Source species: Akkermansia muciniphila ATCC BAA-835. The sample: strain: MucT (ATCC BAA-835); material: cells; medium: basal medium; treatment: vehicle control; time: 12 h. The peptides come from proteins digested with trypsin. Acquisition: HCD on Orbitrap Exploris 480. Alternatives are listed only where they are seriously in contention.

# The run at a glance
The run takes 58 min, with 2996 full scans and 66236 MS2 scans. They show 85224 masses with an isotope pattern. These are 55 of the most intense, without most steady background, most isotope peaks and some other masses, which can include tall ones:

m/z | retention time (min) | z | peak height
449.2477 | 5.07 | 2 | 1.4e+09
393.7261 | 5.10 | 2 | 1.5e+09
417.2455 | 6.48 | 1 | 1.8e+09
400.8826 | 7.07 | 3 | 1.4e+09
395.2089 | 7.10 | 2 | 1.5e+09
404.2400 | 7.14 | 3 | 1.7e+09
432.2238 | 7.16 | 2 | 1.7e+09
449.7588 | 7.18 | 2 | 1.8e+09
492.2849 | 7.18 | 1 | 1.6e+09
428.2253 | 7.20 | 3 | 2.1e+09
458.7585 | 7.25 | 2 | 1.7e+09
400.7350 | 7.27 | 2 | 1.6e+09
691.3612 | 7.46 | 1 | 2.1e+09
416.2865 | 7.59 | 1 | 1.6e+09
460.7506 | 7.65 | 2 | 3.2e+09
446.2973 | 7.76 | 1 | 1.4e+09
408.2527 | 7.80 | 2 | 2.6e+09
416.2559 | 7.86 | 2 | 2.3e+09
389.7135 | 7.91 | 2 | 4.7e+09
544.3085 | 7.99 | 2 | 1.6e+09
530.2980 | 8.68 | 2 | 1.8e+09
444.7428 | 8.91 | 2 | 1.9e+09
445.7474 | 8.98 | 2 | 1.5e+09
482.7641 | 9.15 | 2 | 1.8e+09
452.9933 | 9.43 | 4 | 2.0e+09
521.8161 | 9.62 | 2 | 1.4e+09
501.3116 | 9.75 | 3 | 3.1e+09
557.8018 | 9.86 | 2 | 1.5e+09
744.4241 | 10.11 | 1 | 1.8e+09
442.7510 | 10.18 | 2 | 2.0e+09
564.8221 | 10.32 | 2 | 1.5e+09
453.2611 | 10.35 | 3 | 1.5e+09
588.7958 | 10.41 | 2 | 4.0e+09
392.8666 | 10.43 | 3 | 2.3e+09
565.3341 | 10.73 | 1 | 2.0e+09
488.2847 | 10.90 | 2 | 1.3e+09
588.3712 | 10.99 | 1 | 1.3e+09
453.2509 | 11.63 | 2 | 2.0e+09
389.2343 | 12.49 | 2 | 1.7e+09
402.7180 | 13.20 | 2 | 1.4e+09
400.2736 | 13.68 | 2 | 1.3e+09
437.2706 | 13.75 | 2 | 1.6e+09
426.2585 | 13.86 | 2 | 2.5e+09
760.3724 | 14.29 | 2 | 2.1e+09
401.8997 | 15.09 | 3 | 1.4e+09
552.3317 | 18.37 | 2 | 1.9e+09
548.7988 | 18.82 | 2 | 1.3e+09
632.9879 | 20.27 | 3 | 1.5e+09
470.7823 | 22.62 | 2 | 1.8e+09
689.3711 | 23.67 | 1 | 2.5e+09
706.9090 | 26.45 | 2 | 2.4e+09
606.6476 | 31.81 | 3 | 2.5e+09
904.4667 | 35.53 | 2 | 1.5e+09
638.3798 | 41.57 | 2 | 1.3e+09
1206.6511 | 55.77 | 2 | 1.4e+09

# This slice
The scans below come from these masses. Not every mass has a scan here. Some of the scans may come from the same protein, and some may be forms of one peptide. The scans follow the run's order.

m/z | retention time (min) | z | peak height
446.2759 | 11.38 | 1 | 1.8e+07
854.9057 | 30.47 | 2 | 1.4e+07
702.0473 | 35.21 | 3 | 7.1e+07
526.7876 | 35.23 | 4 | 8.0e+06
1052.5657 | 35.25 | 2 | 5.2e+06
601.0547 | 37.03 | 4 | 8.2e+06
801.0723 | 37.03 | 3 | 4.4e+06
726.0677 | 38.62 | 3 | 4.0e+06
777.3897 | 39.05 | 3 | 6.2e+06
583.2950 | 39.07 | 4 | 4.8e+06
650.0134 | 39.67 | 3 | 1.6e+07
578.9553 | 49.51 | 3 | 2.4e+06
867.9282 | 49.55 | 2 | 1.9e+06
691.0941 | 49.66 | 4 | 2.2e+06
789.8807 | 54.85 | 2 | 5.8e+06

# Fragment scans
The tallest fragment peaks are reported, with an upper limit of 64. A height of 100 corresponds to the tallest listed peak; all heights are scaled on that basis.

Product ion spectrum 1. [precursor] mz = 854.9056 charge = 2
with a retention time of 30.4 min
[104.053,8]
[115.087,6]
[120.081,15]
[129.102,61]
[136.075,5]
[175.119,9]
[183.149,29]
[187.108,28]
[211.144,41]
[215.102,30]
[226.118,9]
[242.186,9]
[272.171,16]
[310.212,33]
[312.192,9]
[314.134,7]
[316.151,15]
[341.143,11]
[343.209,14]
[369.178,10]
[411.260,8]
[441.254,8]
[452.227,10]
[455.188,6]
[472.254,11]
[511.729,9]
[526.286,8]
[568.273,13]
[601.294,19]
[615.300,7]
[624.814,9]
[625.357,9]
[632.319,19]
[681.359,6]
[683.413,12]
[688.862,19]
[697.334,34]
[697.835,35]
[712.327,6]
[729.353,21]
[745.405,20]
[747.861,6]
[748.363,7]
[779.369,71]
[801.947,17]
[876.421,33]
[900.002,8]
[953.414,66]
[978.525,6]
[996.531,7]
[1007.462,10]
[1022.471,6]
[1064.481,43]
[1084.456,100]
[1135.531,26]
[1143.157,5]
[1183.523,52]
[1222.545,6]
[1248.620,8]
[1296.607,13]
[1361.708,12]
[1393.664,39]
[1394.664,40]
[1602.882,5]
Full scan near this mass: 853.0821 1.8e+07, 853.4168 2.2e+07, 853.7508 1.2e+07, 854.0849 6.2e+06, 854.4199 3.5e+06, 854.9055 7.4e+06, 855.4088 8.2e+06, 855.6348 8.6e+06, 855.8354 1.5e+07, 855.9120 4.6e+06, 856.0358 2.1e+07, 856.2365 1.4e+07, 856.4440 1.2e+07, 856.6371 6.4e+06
Sequence: DVTPLVMC(+71.04)PTEYNR
Confidence: probable, 90%
Protein: Hyalurononglucosaminidase (Amuc_0052, B2ULA9)
Explained peaks: [(175.119, "y1"), (452.227, "y3"), (779.369, "y6"), (953.414, "y7"), (1084.456, "y8"), (1183.523, "y9"), (1296.607, "y10"), (1393.664, "y11"), (697.334, "y11++"), (747.861, "y12++"), (215.102, "b2"), (316.151, "b3"), (526.286, "b5"), (625.357, "b6"), (187.108, "a2"), (183.149, "internal-PL-CO"), (211.144, "internal-PL"), (310.212, "internal-PLV"), (312.192, "internal-TPL"), (411.260, "internal-VTPL"), (441.254, "internal-PLVM"), (615.300, "internal-PLVMC(+71.04)"), (104.053, "immonium M"), (136.075, "immonium Y"), (697.835, "y11++ iso1"), (748.363, "y12++ iso1"), (1394.664, "y11 iso1")]

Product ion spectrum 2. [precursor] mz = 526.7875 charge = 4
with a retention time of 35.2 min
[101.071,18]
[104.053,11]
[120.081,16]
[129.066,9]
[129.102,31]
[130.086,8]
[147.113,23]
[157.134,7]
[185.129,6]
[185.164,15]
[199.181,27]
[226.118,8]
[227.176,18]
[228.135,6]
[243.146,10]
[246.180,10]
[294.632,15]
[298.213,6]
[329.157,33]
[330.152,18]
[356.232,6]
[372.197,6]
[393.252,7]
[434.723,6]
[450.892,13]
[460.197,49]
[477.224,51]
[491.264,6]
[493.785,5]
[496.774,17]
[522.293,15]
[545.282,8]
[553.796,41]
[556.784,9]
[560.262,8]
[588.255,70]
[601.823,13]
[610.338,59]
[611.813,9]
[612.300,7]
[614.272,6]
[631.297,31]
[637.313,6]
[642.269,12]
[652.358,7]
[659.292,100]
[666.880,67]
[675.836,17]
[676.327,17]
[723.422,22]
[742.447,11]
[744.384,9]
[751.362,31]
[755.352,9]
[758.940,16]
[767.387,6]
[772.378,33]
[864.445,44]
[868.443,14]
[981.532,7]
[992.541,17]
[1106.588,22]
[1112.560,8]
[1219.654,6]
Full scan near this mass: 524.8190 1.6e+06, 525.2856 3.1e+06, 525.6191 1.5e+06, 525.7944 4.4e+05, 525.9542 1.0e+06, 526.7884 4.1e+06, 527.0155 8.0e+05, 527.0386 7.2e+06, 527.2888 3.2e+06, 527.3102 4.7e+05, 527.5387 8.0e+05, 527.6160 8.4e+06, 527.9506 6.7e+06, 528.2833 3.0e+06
Sequence: RGDMQALLLNKINDEFVK
Confidence: confident, 99%
Protein: Hyalurononglucosaminidase (Amuc_0052, B2ULA9)
Explained peaks: [(147.113, "y1"), (246.180, "y2"), (393.252, "y3"), (522.293, "y4"), (637.313, "y5"), (751.362, "y6"), (864.445, "y7"), (992.541, "y8"), (496.774, "y8++"), (1106.588, "y9"), (553.796, "y9++"), (610.338, "y10++"), (666.880, "y11++"), (723.422, "y12++"), (758.940, "y13++"), (329.157, "b3"), (460.197, "b4"), (588.255, "b5"), (294.632, "b5++"), (659.292, "b6"), (330.152, "b6++"), (772.378, "b7"), (129.102, "y1-H2O"), (130.086, "y1-NH3"), (545.282, "y9-NH3++"), (601.823, "y10-NH3++"), (642.269, "b6-NH3"), (755.352, "b7-NH3"), (868.443, "b8-NH3"), (434.723, "b8-NH3++"), (491.264, "b9-NH3++"), (560.262, "a5"), (631.297, "a6"), (744.384, "a7"), (157.134, "internal-AL-CO"), (185.129, "internal-AL"), (199.181, "internal-LL-CO"), (227.176, "internal-LL"), (228.135, "internal-LN"), (243.146, "internal-NK"), (298.213, "internal-ALL"), (356.232, "internal-LNK"), (101.071, "immonium Q"), (104.053, "immonium M"), (120.081, "immonium F")]

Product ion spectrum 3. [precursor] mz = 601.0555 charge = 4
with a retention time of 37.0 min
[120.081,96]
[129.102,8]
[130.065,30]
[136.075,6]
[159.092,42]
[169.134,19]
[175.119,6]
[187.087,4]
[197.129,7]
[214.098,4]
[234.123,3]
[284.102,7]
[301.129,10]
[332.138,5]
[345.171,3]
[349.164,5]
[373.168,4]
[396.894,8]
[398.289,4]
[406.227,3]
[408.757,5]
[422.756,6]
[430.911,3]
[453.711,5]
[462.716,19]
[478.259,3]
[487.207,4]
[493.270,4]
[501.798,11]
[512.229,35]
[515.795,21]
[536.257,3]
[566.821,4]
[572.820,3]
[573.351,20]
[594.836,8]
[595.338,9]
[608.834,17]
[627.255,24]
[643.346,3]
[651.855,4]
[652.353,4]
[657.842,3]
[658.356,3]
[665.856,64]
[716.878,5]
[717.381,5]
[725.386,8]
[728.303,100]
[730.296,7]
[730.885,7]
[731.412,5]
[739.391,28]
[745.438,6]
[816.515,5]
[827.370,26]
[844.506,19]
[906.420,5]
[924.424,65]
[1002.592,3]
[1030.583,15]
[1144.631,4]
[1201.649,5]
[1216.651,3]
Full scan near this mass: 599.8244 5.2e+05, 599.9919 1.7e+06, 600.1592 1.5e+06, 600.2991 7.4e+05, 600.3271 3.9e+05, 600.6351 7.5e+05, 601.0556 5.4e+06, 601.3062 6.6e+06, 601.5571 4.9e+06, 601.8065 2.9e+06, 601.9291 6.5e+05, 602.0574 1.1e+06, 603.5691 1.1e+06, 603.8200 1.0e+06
Sequence: IKRPSYVWWNFPVTDYC(+71.04)R
Confidence: probable, 90%
Protein: Hyalurononglucosaminidase (Amuc_0052, B2ULA9)
Explained peaks: [(175.119, "y1"), (349.164, "y2"), (512.229, "y3"), (627.255, "y4"), (728.303, "y5"), (827.370, "y6"), (924.424, "y7"), (462.716, "y7++"), (398.289, "b3"), (745.438, "b6"), (844.506, "b7"), (422.756, "b7++"), (1030.583, "b8"), (515.795, "b8++"), (608.834, "b9++"), (406.227, "b9+++"), (665.856, "b10++"), (739.391, "b11++"), (332.138, "y2-NH3"), (906.420, "y7-H2O"), (453.711, "y7-H2O++"), (1002.592, "a8"), (169.134, "internal-PV-CO"), (197.129, "internal-PV"), (301.129, "internal-WN"), (345.171, "internal-WW-CO"), (373.168, "internal-WW"), (487.207, "internal-WWN"), (120.081, "immonium F"), (136.075, "immonium Y"), (159.092, "immonium W")]

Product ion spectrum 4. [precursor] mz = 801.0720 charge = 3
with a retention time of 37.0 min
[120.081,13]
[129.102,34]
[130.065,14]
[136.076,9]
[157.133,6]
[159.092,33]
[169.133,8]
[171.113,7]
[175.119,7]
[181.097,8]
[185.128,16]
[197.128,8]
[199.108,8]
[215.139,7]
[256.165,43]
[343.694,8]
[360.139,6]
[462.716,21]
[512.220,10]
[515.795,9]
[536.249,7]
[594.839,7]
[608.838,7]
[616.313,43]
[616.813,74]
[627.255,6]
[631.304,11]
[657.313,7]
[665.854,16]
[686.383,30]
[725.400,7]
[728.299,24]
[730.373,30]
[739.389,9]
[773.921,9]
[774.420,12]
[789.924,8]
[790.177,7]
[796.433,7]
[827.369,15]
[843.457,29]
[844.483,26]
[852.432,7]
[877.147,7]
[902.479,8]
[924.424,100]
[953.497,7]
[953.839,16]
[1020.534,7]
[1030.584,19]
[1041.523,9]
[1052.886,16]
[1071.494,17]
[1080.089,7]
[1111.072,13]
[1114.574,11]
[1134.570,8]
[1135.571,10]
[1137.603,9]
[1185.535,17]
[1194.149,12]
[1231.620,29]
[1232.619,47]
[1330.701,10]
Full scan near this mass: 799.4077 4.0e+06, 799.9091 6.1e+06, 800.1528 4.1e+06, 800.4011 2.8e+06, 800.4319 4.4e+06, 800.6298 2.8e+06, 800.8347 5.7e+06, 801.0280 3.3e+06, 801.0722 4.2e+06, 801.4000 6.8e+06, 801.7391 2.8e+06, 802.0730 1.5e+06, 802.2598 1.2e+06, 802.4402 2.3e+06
Same neutral mass as scan 3, at another charge and at about the same time. Recurring here: that scan's b10++, b11++, y1, y4, y5, y6, y7 and y7++.
Sequence: IKRPSYVWWNFPVTDYC(+71.04)R
Confidence: likely, 75%
Protein: Hyalurononglucosaminidase (Amuc_0052, B2ULA9), if the peptide is right
Explained peaks: [(175.119, "y1"), (627.255, "y4"), (728.299, "y5"), (827.369, "y6"), (924.424, "y7"), (462.716, "y7++"), (1071.494, "y8"), (536.249, "y8++"), (1185.535, "y9"), (1030.584, "b8"), (515.795, "b8++"), (608.838, "b9++"), (1330.701, "b10"), (665.854, "b10++"), (739.389, "b11++"), (120.081, "immonium F"), (136.076, "immonium Y"), (159.092, "immonium W")]

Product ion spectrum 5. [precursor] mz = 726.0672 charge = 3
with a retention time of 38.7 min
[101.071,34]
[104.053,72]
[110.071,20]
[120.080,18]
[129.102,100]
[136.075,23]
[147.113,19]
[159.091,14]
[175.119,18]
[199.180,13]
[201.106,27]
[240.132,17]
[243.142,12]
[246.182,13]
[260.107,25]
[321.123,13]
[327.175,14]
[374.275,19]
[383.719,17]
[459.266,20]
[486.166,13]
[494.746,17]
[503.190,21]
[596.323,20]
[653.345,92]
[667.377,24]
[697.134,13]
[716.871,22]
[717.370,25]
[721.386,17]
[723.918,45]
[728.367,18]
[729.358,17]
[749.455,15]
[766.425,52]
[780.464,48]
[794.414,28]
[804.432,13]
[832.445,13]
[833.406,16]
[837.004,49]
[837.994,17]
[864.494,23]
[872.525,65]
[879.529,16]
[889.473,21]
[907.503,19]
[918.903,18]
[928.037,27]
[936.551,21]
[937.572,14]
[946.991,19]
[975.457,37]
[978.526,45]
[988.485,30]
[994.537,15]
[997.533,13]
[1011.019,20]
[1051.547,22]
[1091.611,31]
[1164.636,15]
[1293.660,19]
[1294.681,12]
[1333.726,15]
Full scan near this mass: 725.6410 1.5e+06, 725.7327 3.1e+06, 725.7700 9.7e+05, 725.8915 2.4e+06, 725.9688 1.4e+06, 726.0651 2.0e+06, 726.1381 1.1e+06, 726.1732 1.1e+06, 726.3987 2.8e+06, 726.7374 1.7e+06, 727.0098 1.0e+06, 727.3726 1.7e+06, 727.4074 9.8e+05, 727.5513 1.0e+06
Sequence: GDMQALLLNKINDEFVKVK picked at isotope +1
Confidence: confident, 99%
Protein: Hyalurononglucosaminidase (Amuc_0052, B2ULA9)
Explained peaks: [(147.113, "y1"), (246.182, "y2"), (374.275, "y3"), (749.455, "y6"), (978.526, "y8"), (1091.611, "y9"), (667.377, "y11++"), (723.918, "y12++"), (780.464, "y13++"), (837.004, "y14++"), (872.525, "y15++"), (936.551, "y16++"), (503.190, "b5"), (729.358, "b7"), (129.102, "y1-H2O"), (928.037, "y16-NH3++"), (486.166, "b5-NH3"), (1294.681, "b12-NH3"), (101.071, "immonium Q"), (104.053, "immonium M"), (120.080, "immonium F")]

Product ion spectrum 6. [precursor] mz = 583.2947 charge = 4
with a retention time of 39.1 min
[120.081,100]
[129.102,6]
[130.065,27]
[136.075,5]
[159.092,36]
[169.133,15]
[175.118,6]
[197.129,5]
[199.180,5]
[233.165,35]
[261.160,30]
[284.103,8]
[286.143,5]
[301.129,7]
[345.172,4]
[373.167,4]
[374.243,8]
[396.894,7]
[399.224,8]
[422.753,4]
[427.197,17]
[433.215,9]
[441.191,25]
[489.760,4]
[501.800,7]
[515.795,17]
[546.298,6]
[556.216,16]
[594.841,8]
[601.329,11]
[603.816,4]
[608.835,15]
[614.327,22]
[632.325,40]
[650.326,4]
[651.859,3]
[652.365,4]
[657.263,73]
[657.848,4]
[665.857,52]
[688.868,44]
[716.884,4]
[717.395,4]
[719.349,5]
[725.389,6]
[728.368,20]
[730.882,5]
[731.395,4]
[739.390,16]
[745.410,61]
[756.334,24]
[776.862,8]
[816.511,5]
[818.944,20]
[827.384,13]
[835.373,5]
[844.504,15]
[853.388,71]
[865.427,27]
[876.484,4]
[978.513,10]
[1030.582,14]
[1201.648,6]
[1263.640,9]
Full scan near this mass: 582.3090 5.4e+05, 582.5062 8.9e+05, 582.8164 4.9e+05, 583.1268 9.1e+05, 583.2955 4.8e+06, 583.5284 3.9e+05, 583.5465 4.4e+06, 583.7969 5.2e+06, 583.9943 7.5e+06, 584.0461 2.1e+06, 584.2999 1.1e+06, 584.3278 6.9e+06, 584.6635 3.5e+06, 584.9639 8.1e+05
Against scan 3, the neutral mass is about 71.04 Da lighter. Recurring here: that scan's b7, b7++, b8, b8++, b9++, b10++, b11++ and y1. Moved by the same mass: scan 3's y3 to 441.191, y4 to 556.216, y5 to 657.263, y6 to 756.334, y7 to 853.388.
Sequence: IKRPSYVWWNFPVTDYCR
Confidence: confident, 99%
Protein: Hyalurononglucosaminidase (Amuc_0052, B2ULA9)
Explained peaks: [(175.118, "y1"), (441.191, "y3"), (556.216, "y4"), (657.263, "y5"), (756.334, "y6"), (853.388, "y7"), (427.197, "y7++"), (844.504, "b7"), (422.753, "b7++"), (1030.582, "b8"), (515.795, "b8++"), (608.835, "b9++"), (665.857, "b10++"), (739.390, "b11++"), (719.349, "b17+++"), (835.373, "y7-H2O"), (730.882, "b11-NH3++"), (816.511, "a7"), (169.133, "internal-PV-CO"), (197.129, "internal-PV"), (301.129, "internal-WN"), (345.172, "internal-WW-CO"), (373.167, "internal-WW"), (120.081, "immonium F"), (136.075, "immonium Y"), (159.092, "immonium W")]
Likely also present: IFLIGDIIHNPEVNR [z=3] - b2 261.160, b3 374.243, y5 614.327, y6 728.368, y7 865.427, y8 978.513, y11 1263.640

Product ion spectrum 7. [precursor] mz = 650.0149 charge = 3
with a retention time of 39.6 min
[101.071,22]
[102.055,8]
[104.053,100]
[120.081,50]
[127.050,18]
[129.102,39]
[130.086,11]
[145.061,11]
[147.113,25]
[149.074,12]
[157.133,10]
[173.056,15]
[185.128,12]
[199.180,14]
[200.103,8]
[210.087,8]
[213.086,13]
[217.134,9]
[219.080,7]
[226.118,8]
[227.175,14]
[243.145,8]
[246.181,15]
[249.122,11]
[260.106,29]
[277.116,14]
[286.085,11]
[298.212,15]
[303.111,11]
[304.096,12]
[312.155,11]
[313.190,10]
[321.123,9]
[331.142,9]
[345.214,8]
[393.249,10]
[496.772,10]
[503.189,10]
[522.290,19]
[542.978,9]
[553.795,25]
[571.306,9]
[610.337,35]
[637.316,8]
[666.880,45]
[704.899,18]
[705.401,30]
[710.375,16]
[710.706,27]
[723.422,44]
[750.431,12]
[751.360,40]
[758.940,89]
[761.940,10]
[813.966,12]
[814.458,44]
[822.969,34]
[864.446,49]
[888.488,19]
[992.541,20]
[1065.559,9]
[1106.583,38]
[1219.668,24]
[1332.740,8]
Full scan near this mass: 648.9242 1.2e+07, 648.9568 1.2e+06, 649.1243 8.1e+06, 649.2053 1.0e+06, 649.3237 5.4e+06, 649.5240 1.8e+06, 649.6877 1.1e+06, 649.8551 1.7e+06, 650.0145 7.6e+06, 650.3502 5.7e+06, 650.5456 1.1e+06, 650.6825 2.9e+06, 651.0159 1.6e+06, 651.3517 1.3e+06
Relative to scan 2, the neutral mass is about 156.10 Da lighter. Recurring here: scan 2's y8, y8++, y9, y9++, y10++, y11++, y12++ and y13++. Shifted by that mass: that scan's b3 to 173.056 (b2 here), b4 to 304.096 (b3 here), b6 to 503.189 (b5 here).
Sequence: GDMQALLLNKINDEFVK
Confidence: confident, 99%
Protein: Hyalurononglucosaminidase (Amuc_0052, B2ULA9)
Explained peaks: [(147.113, "y1"), (246.181, "y2"), (393.249, "y3"), (522.290, "y4"), (637.316, "y5"), (751.360, "y6"), (864.446, "y7"), (992.541, "y8"), (496.772, "y8++"), (1106.583, "y9"), (553.795, "y9++"), (1219.668, "y10"), (610.337, "y10++"), (1332.740, "y11"), (666.880, "y11++"), (723.422, "y12++"), (758.940, "y13++"), (822.969, "y14++"), (888.488, "y15++"), (173.056, "b2"), (304.096, "b3"), (503.189, "b5"), (129.102, "y1-H2O"), (130.086, "y1-NH3"), (750.431, "y13-NH3++"), (813.966, "y14-H2O++"), (814.458, "y14-NH3++"), (286.085, "b3-H2O"), (145.061, "a2"), (157.133, "internal-AL-CO"), (185.128, "internal-AL"), (199.180, "internal-LL-CO"), (200.103, "internal-QA"), (227.175, "internal-LL"), (243.145, "internal-NK"), (249.122, "internal-EF-CO"), (260.106, "internal-MQ"), (277.116, "internal-EF"), (298.212, "internal-ALL"), (331.142, "internal-MQA"), (101.071, "immonium Q"), (102.055, "immonium E"), (104.053, "immonium M"), (120.081, "immonium F")]

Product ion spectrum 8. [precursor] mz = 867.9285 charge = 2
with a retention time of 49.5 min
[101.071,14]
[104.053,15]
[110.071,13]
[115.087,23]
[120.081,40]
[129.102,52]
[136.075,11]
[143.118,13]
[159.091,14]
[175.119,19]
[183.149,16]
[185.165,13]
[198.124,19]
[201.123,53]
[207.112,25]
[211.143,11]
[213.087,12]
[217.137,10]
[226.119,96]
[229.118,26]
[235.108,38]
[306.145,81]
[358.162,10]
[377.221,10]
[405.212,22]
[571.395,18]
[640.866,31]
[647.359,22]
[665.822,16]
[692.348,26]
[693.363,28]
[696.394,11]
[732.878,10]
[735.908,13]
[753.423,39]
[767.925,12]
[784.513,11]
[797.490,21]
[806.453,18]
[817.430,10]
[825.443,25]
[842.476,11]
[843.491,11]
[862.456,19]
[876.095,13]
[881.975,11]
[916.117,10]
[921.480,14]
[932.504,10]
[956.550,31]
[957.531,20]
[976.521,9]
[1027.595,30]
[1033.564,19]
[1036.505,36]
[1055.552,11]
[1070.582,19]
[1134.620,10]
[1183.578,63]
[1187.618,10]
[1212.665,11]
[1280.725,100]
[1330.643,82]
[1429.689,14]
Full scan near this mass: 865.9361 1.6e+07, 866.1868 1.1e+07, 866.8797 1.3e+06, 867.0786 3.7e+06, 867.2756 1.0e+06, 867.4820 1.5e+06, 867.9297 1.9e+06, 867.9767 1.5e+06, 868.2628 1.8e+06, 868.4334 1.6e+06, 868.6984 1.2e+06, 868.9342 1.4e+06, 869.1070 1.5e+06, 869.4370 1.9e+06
Sequence: SFAVFFDDIFGEGKR
Confidence: confident, 99%
Protein: Hyalurononglucosaminidase (Amuc_0052, B2ULA9)
Explained peaks: [(175.119, "y1"), (693.363, "y6"), (806.453, "y7"), (921.480, "y8"), (1036.505, "y9"), (1183.578, "y10"), (1330.643, "y11"), (665.822, "y11++"), (235.108, "b2"), (306.145, "b3"), (405.212, "b4"), (207.112, "a2"), (377.221, "a4"), (120.081, "immonium F")]

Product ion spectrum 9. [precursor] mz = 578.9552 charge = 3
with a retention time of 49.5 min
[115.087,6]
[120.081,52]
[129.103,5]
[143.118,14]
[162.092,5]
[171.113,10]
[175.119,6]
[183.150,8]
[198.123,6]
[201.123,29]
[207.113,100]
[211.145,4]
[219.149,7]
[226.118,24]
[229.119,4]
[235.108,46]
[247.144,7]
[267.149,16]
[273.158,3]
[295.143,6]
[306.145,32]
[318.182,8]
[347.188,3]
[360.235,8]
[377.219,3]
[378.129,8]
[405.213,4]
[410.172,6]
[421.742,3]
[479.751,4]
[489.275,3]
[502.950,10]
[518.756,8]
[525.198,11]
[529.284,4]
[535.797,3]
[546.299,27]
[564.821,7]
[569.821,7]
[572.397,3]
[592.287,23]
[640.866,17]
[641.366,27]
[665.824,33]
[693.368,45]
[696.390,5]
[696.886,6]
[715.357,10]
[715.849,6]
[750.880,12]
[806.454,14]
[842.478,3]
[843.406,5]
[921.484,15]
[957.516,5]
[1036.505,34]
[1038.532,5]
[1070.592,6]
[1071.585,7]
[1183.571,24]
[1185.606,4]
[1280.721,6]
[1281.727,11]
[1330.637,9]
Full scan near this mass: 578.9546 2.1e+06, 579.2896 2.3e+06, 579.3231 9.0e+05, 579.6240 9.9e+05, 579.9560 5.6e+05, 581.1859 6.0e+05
The same neutral mass as scan 8, in a different charge state and at about the same time. The peaks in common include scan 8's y1, y6, y7, y8, y9, y10, y11 and y11++.
Sequence: SFAVFFDDIFGEGKR
Confidence: confident, 99%
Protein: Hyalurononglucosaminidase (Amuc_0052, B2ULA9)
Explained peaks: [(175.119, "y1"), (360.235, "y3"), (489.275, "y4"), (546.299, "y5"), (693.368, "y6"), (347.188, "y6++"), (806.454, "y7"), (921.484, "y8"), (1036.505, "y9"), (518.756, "y9++"), (1183.571, "y10"), (592.287, "y10++"), (1330.637, "y11"), (665.824, "y11++"), (715.357, "y12++"), (750.880, "y13++"), (235.108, "b2"), (306.145, "b3"), (405.213, "b4"), (207.113, "a2"), (377.219, "a4"), (143.118, "internal-AV-CO"), (171.113, "internal-AV"), (201.123, "internal-DI-CO"), (219.149, "internal-VF-CO"), (229.119, "internal-DI"), (247.144, "internal-VF"), (267.149, "internal-FF-CO"), (295.143, "internal-FF"), (318.182, "internal-FAV"), (378.129, "internal-FDD"), (410.172, "internal-FFD"), (525.198, "internal-FFDD"), (120.081, "immonium F")]

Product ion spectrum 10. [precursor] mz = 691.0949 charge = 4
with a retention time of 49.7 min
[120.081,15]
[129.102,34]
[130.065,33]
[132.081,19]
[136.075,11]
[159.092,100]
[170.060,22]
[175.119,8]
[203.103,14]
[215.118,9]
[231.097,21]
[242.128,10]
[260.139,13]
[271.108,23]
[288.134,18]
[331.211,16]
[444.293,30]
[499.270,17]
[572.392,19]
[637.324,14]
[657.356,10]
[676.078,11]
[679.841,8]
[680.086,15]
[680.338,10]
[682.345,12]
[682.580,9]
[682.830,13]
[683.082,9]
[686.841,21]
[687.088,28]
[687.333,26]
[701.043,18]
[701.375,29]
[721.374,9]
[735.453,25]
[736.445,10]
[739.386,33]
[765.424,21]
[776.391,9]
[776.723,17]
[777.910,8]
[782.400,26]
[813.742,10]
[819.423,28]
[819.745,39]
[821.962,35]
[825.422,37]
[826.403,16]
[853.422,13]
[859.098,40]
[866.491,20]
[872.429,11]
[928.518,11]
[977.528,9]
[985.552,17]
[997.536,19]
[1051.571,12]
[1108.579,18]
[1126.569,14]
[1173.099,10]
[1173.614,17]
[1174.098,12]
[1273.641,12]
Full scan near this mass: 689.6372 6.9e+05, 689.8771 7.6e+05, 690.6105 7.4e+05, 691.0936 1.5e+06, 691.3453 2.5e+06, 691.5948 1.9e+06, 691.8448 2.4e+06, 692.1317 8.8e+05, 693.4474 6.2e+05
Sequence: WTEEDMNNVIKKFEMMYKLGVR
Confidence: confident, 99%
Protein: Hyalurononglucosaminidase (Amuc_0052, B2ULA9)
Explained peaks: [(175.119, "y1"), (331.211, "y3"), (444.293, "y4"), (572.392, "y5"), (735.453, "y6"), (866.491, "y7"), (997.536, "y8"), (499.270, "y8++"), (1126.569, "y9"), (1273.641, "y10"), (637.324, "y10++"), (701.375, "y11++"), (765.424, "y12++"), (821.962, "y13++"), (928.518, "y15++"), (985.552, "y16++"), (657.356, "y16+++"), (701.043, "y17+++"), (1108.579, "y18++"), (739.386, "y18+++"), (1173.099, "y19++"), (782.400, "y19+++"), (825.422, "y20+++"), (859.098, "y21+++"), (288.134, "b2"), (260.139, "a2"), (686.841, "parent-NH3++++"), (203.103, "internal-TE-CO"), (231.097, "internal-TE"), (120.081, "immonium F"), (136.075, "immonium Y"), (159.092, "immonium W"), (687.088, "parent-NH3++++ iso1"), (687.333, "parent-NH3++++ iso2")]

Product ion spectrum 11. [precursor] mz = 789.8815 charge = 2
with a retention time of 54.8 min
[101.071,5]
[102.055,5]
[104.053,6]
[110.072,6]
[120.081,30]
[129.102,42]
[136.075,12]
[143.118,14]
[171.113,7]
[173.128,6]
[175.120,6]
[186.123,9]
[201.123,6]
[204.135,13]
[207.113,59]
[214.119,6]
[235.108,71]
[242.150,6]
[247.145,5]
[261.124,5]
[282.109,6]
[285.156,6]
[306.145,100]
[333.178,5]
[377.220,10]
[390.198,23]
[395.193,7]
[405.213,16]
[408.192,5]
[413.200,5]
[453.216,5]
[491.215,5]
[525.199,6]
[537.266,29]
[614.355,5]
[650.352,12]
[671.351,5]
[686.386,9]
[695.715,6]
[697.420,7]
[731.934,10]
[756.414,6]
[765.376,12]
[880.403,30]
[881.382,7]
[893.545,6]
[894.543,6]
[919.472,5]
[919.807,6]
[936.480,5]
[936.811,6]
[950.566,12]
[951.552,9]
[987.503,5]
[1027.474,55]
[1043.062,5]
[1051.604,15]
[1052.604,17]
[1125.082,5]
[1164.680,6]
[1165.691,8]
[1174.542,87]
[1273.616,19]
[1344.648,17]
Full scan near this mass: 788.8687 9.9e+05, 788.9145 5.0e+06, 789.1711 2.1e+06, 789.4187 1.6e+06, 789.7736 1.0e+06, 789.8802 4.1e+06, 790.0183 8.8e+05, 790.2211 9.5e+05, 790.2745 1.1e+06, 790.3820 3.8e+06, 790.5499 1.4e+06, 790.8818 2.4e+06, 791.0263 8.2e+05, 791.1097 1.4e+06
Compared with scan 8, the neutral mass is about 156.09 Da lighter. Shared peaks include that scan's b2, b3 and b4. Moved by the same mass: scan 8's y6 to 537.266 (y5 here), y7 to 650.352 (y6 here), y8 to 765.376 (y7 here), y9 to 880.403 (y8 here), y10 to 1027.474 (y9 here).
Sequence: SFAVFFDDIFGEGK
Confidence: confident, 99%
Protein: Hyalurononglucosaminidase (Amuc_0052, B2ULA9)
Explained peaks: [(204.135, "y2"), (333.178, "y3"), (390.198, "y4"), (537.266, "y5"), (650.352, "y6"), (765.376, "y7"), (880.403, "y8"), (1027.474, "y9"), (1174.542, "y10"), (1273.616, "y11"), (1344.648, "y12"), (235.108, "b2"), (306.145, "b3"), (405.213, "b4"), (129.102, "y1-H2O"), (186.123, "y2-H2O"), (207.113, "a2"), (377.220, "a4"), (143.118, "internal-AV-CO"), (171.113, "internal-AV"), (247.145, "internal-VF"), (491.215, "internal-FDDI"), (525.199, "internal-FFDD"), (102.055, "immonium E"), (120.081, "immonium F")]

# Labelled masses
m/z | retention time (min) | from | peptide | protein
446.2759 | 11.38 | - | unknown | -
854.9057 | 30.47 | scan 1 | DVTPLVMC(+71.04)PTEYNR | Hyalurononglucosaminidase (B2ULA9)
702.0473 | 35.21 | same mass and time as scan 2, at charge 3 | RGDMQALLLNKINDEFVK | Hyalurononglucosaminidase (B2ULA9)
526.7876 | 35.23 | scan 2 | RGDMQALLLNKINDEFVK | Hyalurononglucosaminidase (B2ULA9)
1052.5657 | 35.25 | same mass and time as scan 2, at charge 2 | RGDMQALLLNKINDEFVK | Hyalurononglucosaminidase (B2ULA9)
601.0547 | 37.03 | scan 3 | IKRPSYVWWNFPVTDYC(+71.04)R | Hyalurononglucosaminidase (B2ULA9)
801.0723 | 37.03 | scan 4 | IKRPSYVWWNFPVTDYC(+71.04)R (uncertain) | Hyalurononglucosaminidase (B2ULA9), if the peptide is right
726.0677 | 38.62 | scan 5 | GDMQALLLNKINDEFVKVK picked at isotope +1 | Hyalurononglucosaminidase (B2ULA9)
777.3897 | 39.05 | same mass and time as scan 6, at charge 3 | IKRPSYVWWNFPVTDYCR | Hyalurononglucosaminidase (B2ULA9)
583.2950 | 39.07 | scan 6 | IKRPSYVWWNFPVTDYCR | Hyalurononglucosaminidase (B2ULA9)
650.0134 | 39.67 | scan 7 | GDMQALLLNKINDEFVK | Hyalurononglucosaminidase (B2ULA9)
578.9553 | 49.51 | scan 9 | SFAVFFDDIFGEGKR | Hyalurononglucosaminidase (B2ULA9)
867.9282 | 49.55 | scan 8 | SFAVFFDDIFGEGKR | Hyalurononglucosaminidase (B2ULA9)
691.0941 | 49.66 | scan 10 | WTEEDMNNVIKKFEMMYKLGVR | Hyalurononglucosaminidase (B2ULA9)
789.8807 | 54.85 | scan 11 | SFAVFFDDIFGEGK | Hyalurononglucosaminidase (B2ULA9)

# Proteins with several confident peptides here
- Scans 1, 2, 3, 5, 6, 7, 8, 9, 10 and 11: 8 peptides of Hyalurononglucosaminidase (Amuc_0052, B2ULA9). These scans cover residues 212-267, 269-282 and 329-346 of its 953 residues. Scan 4 may belong here too.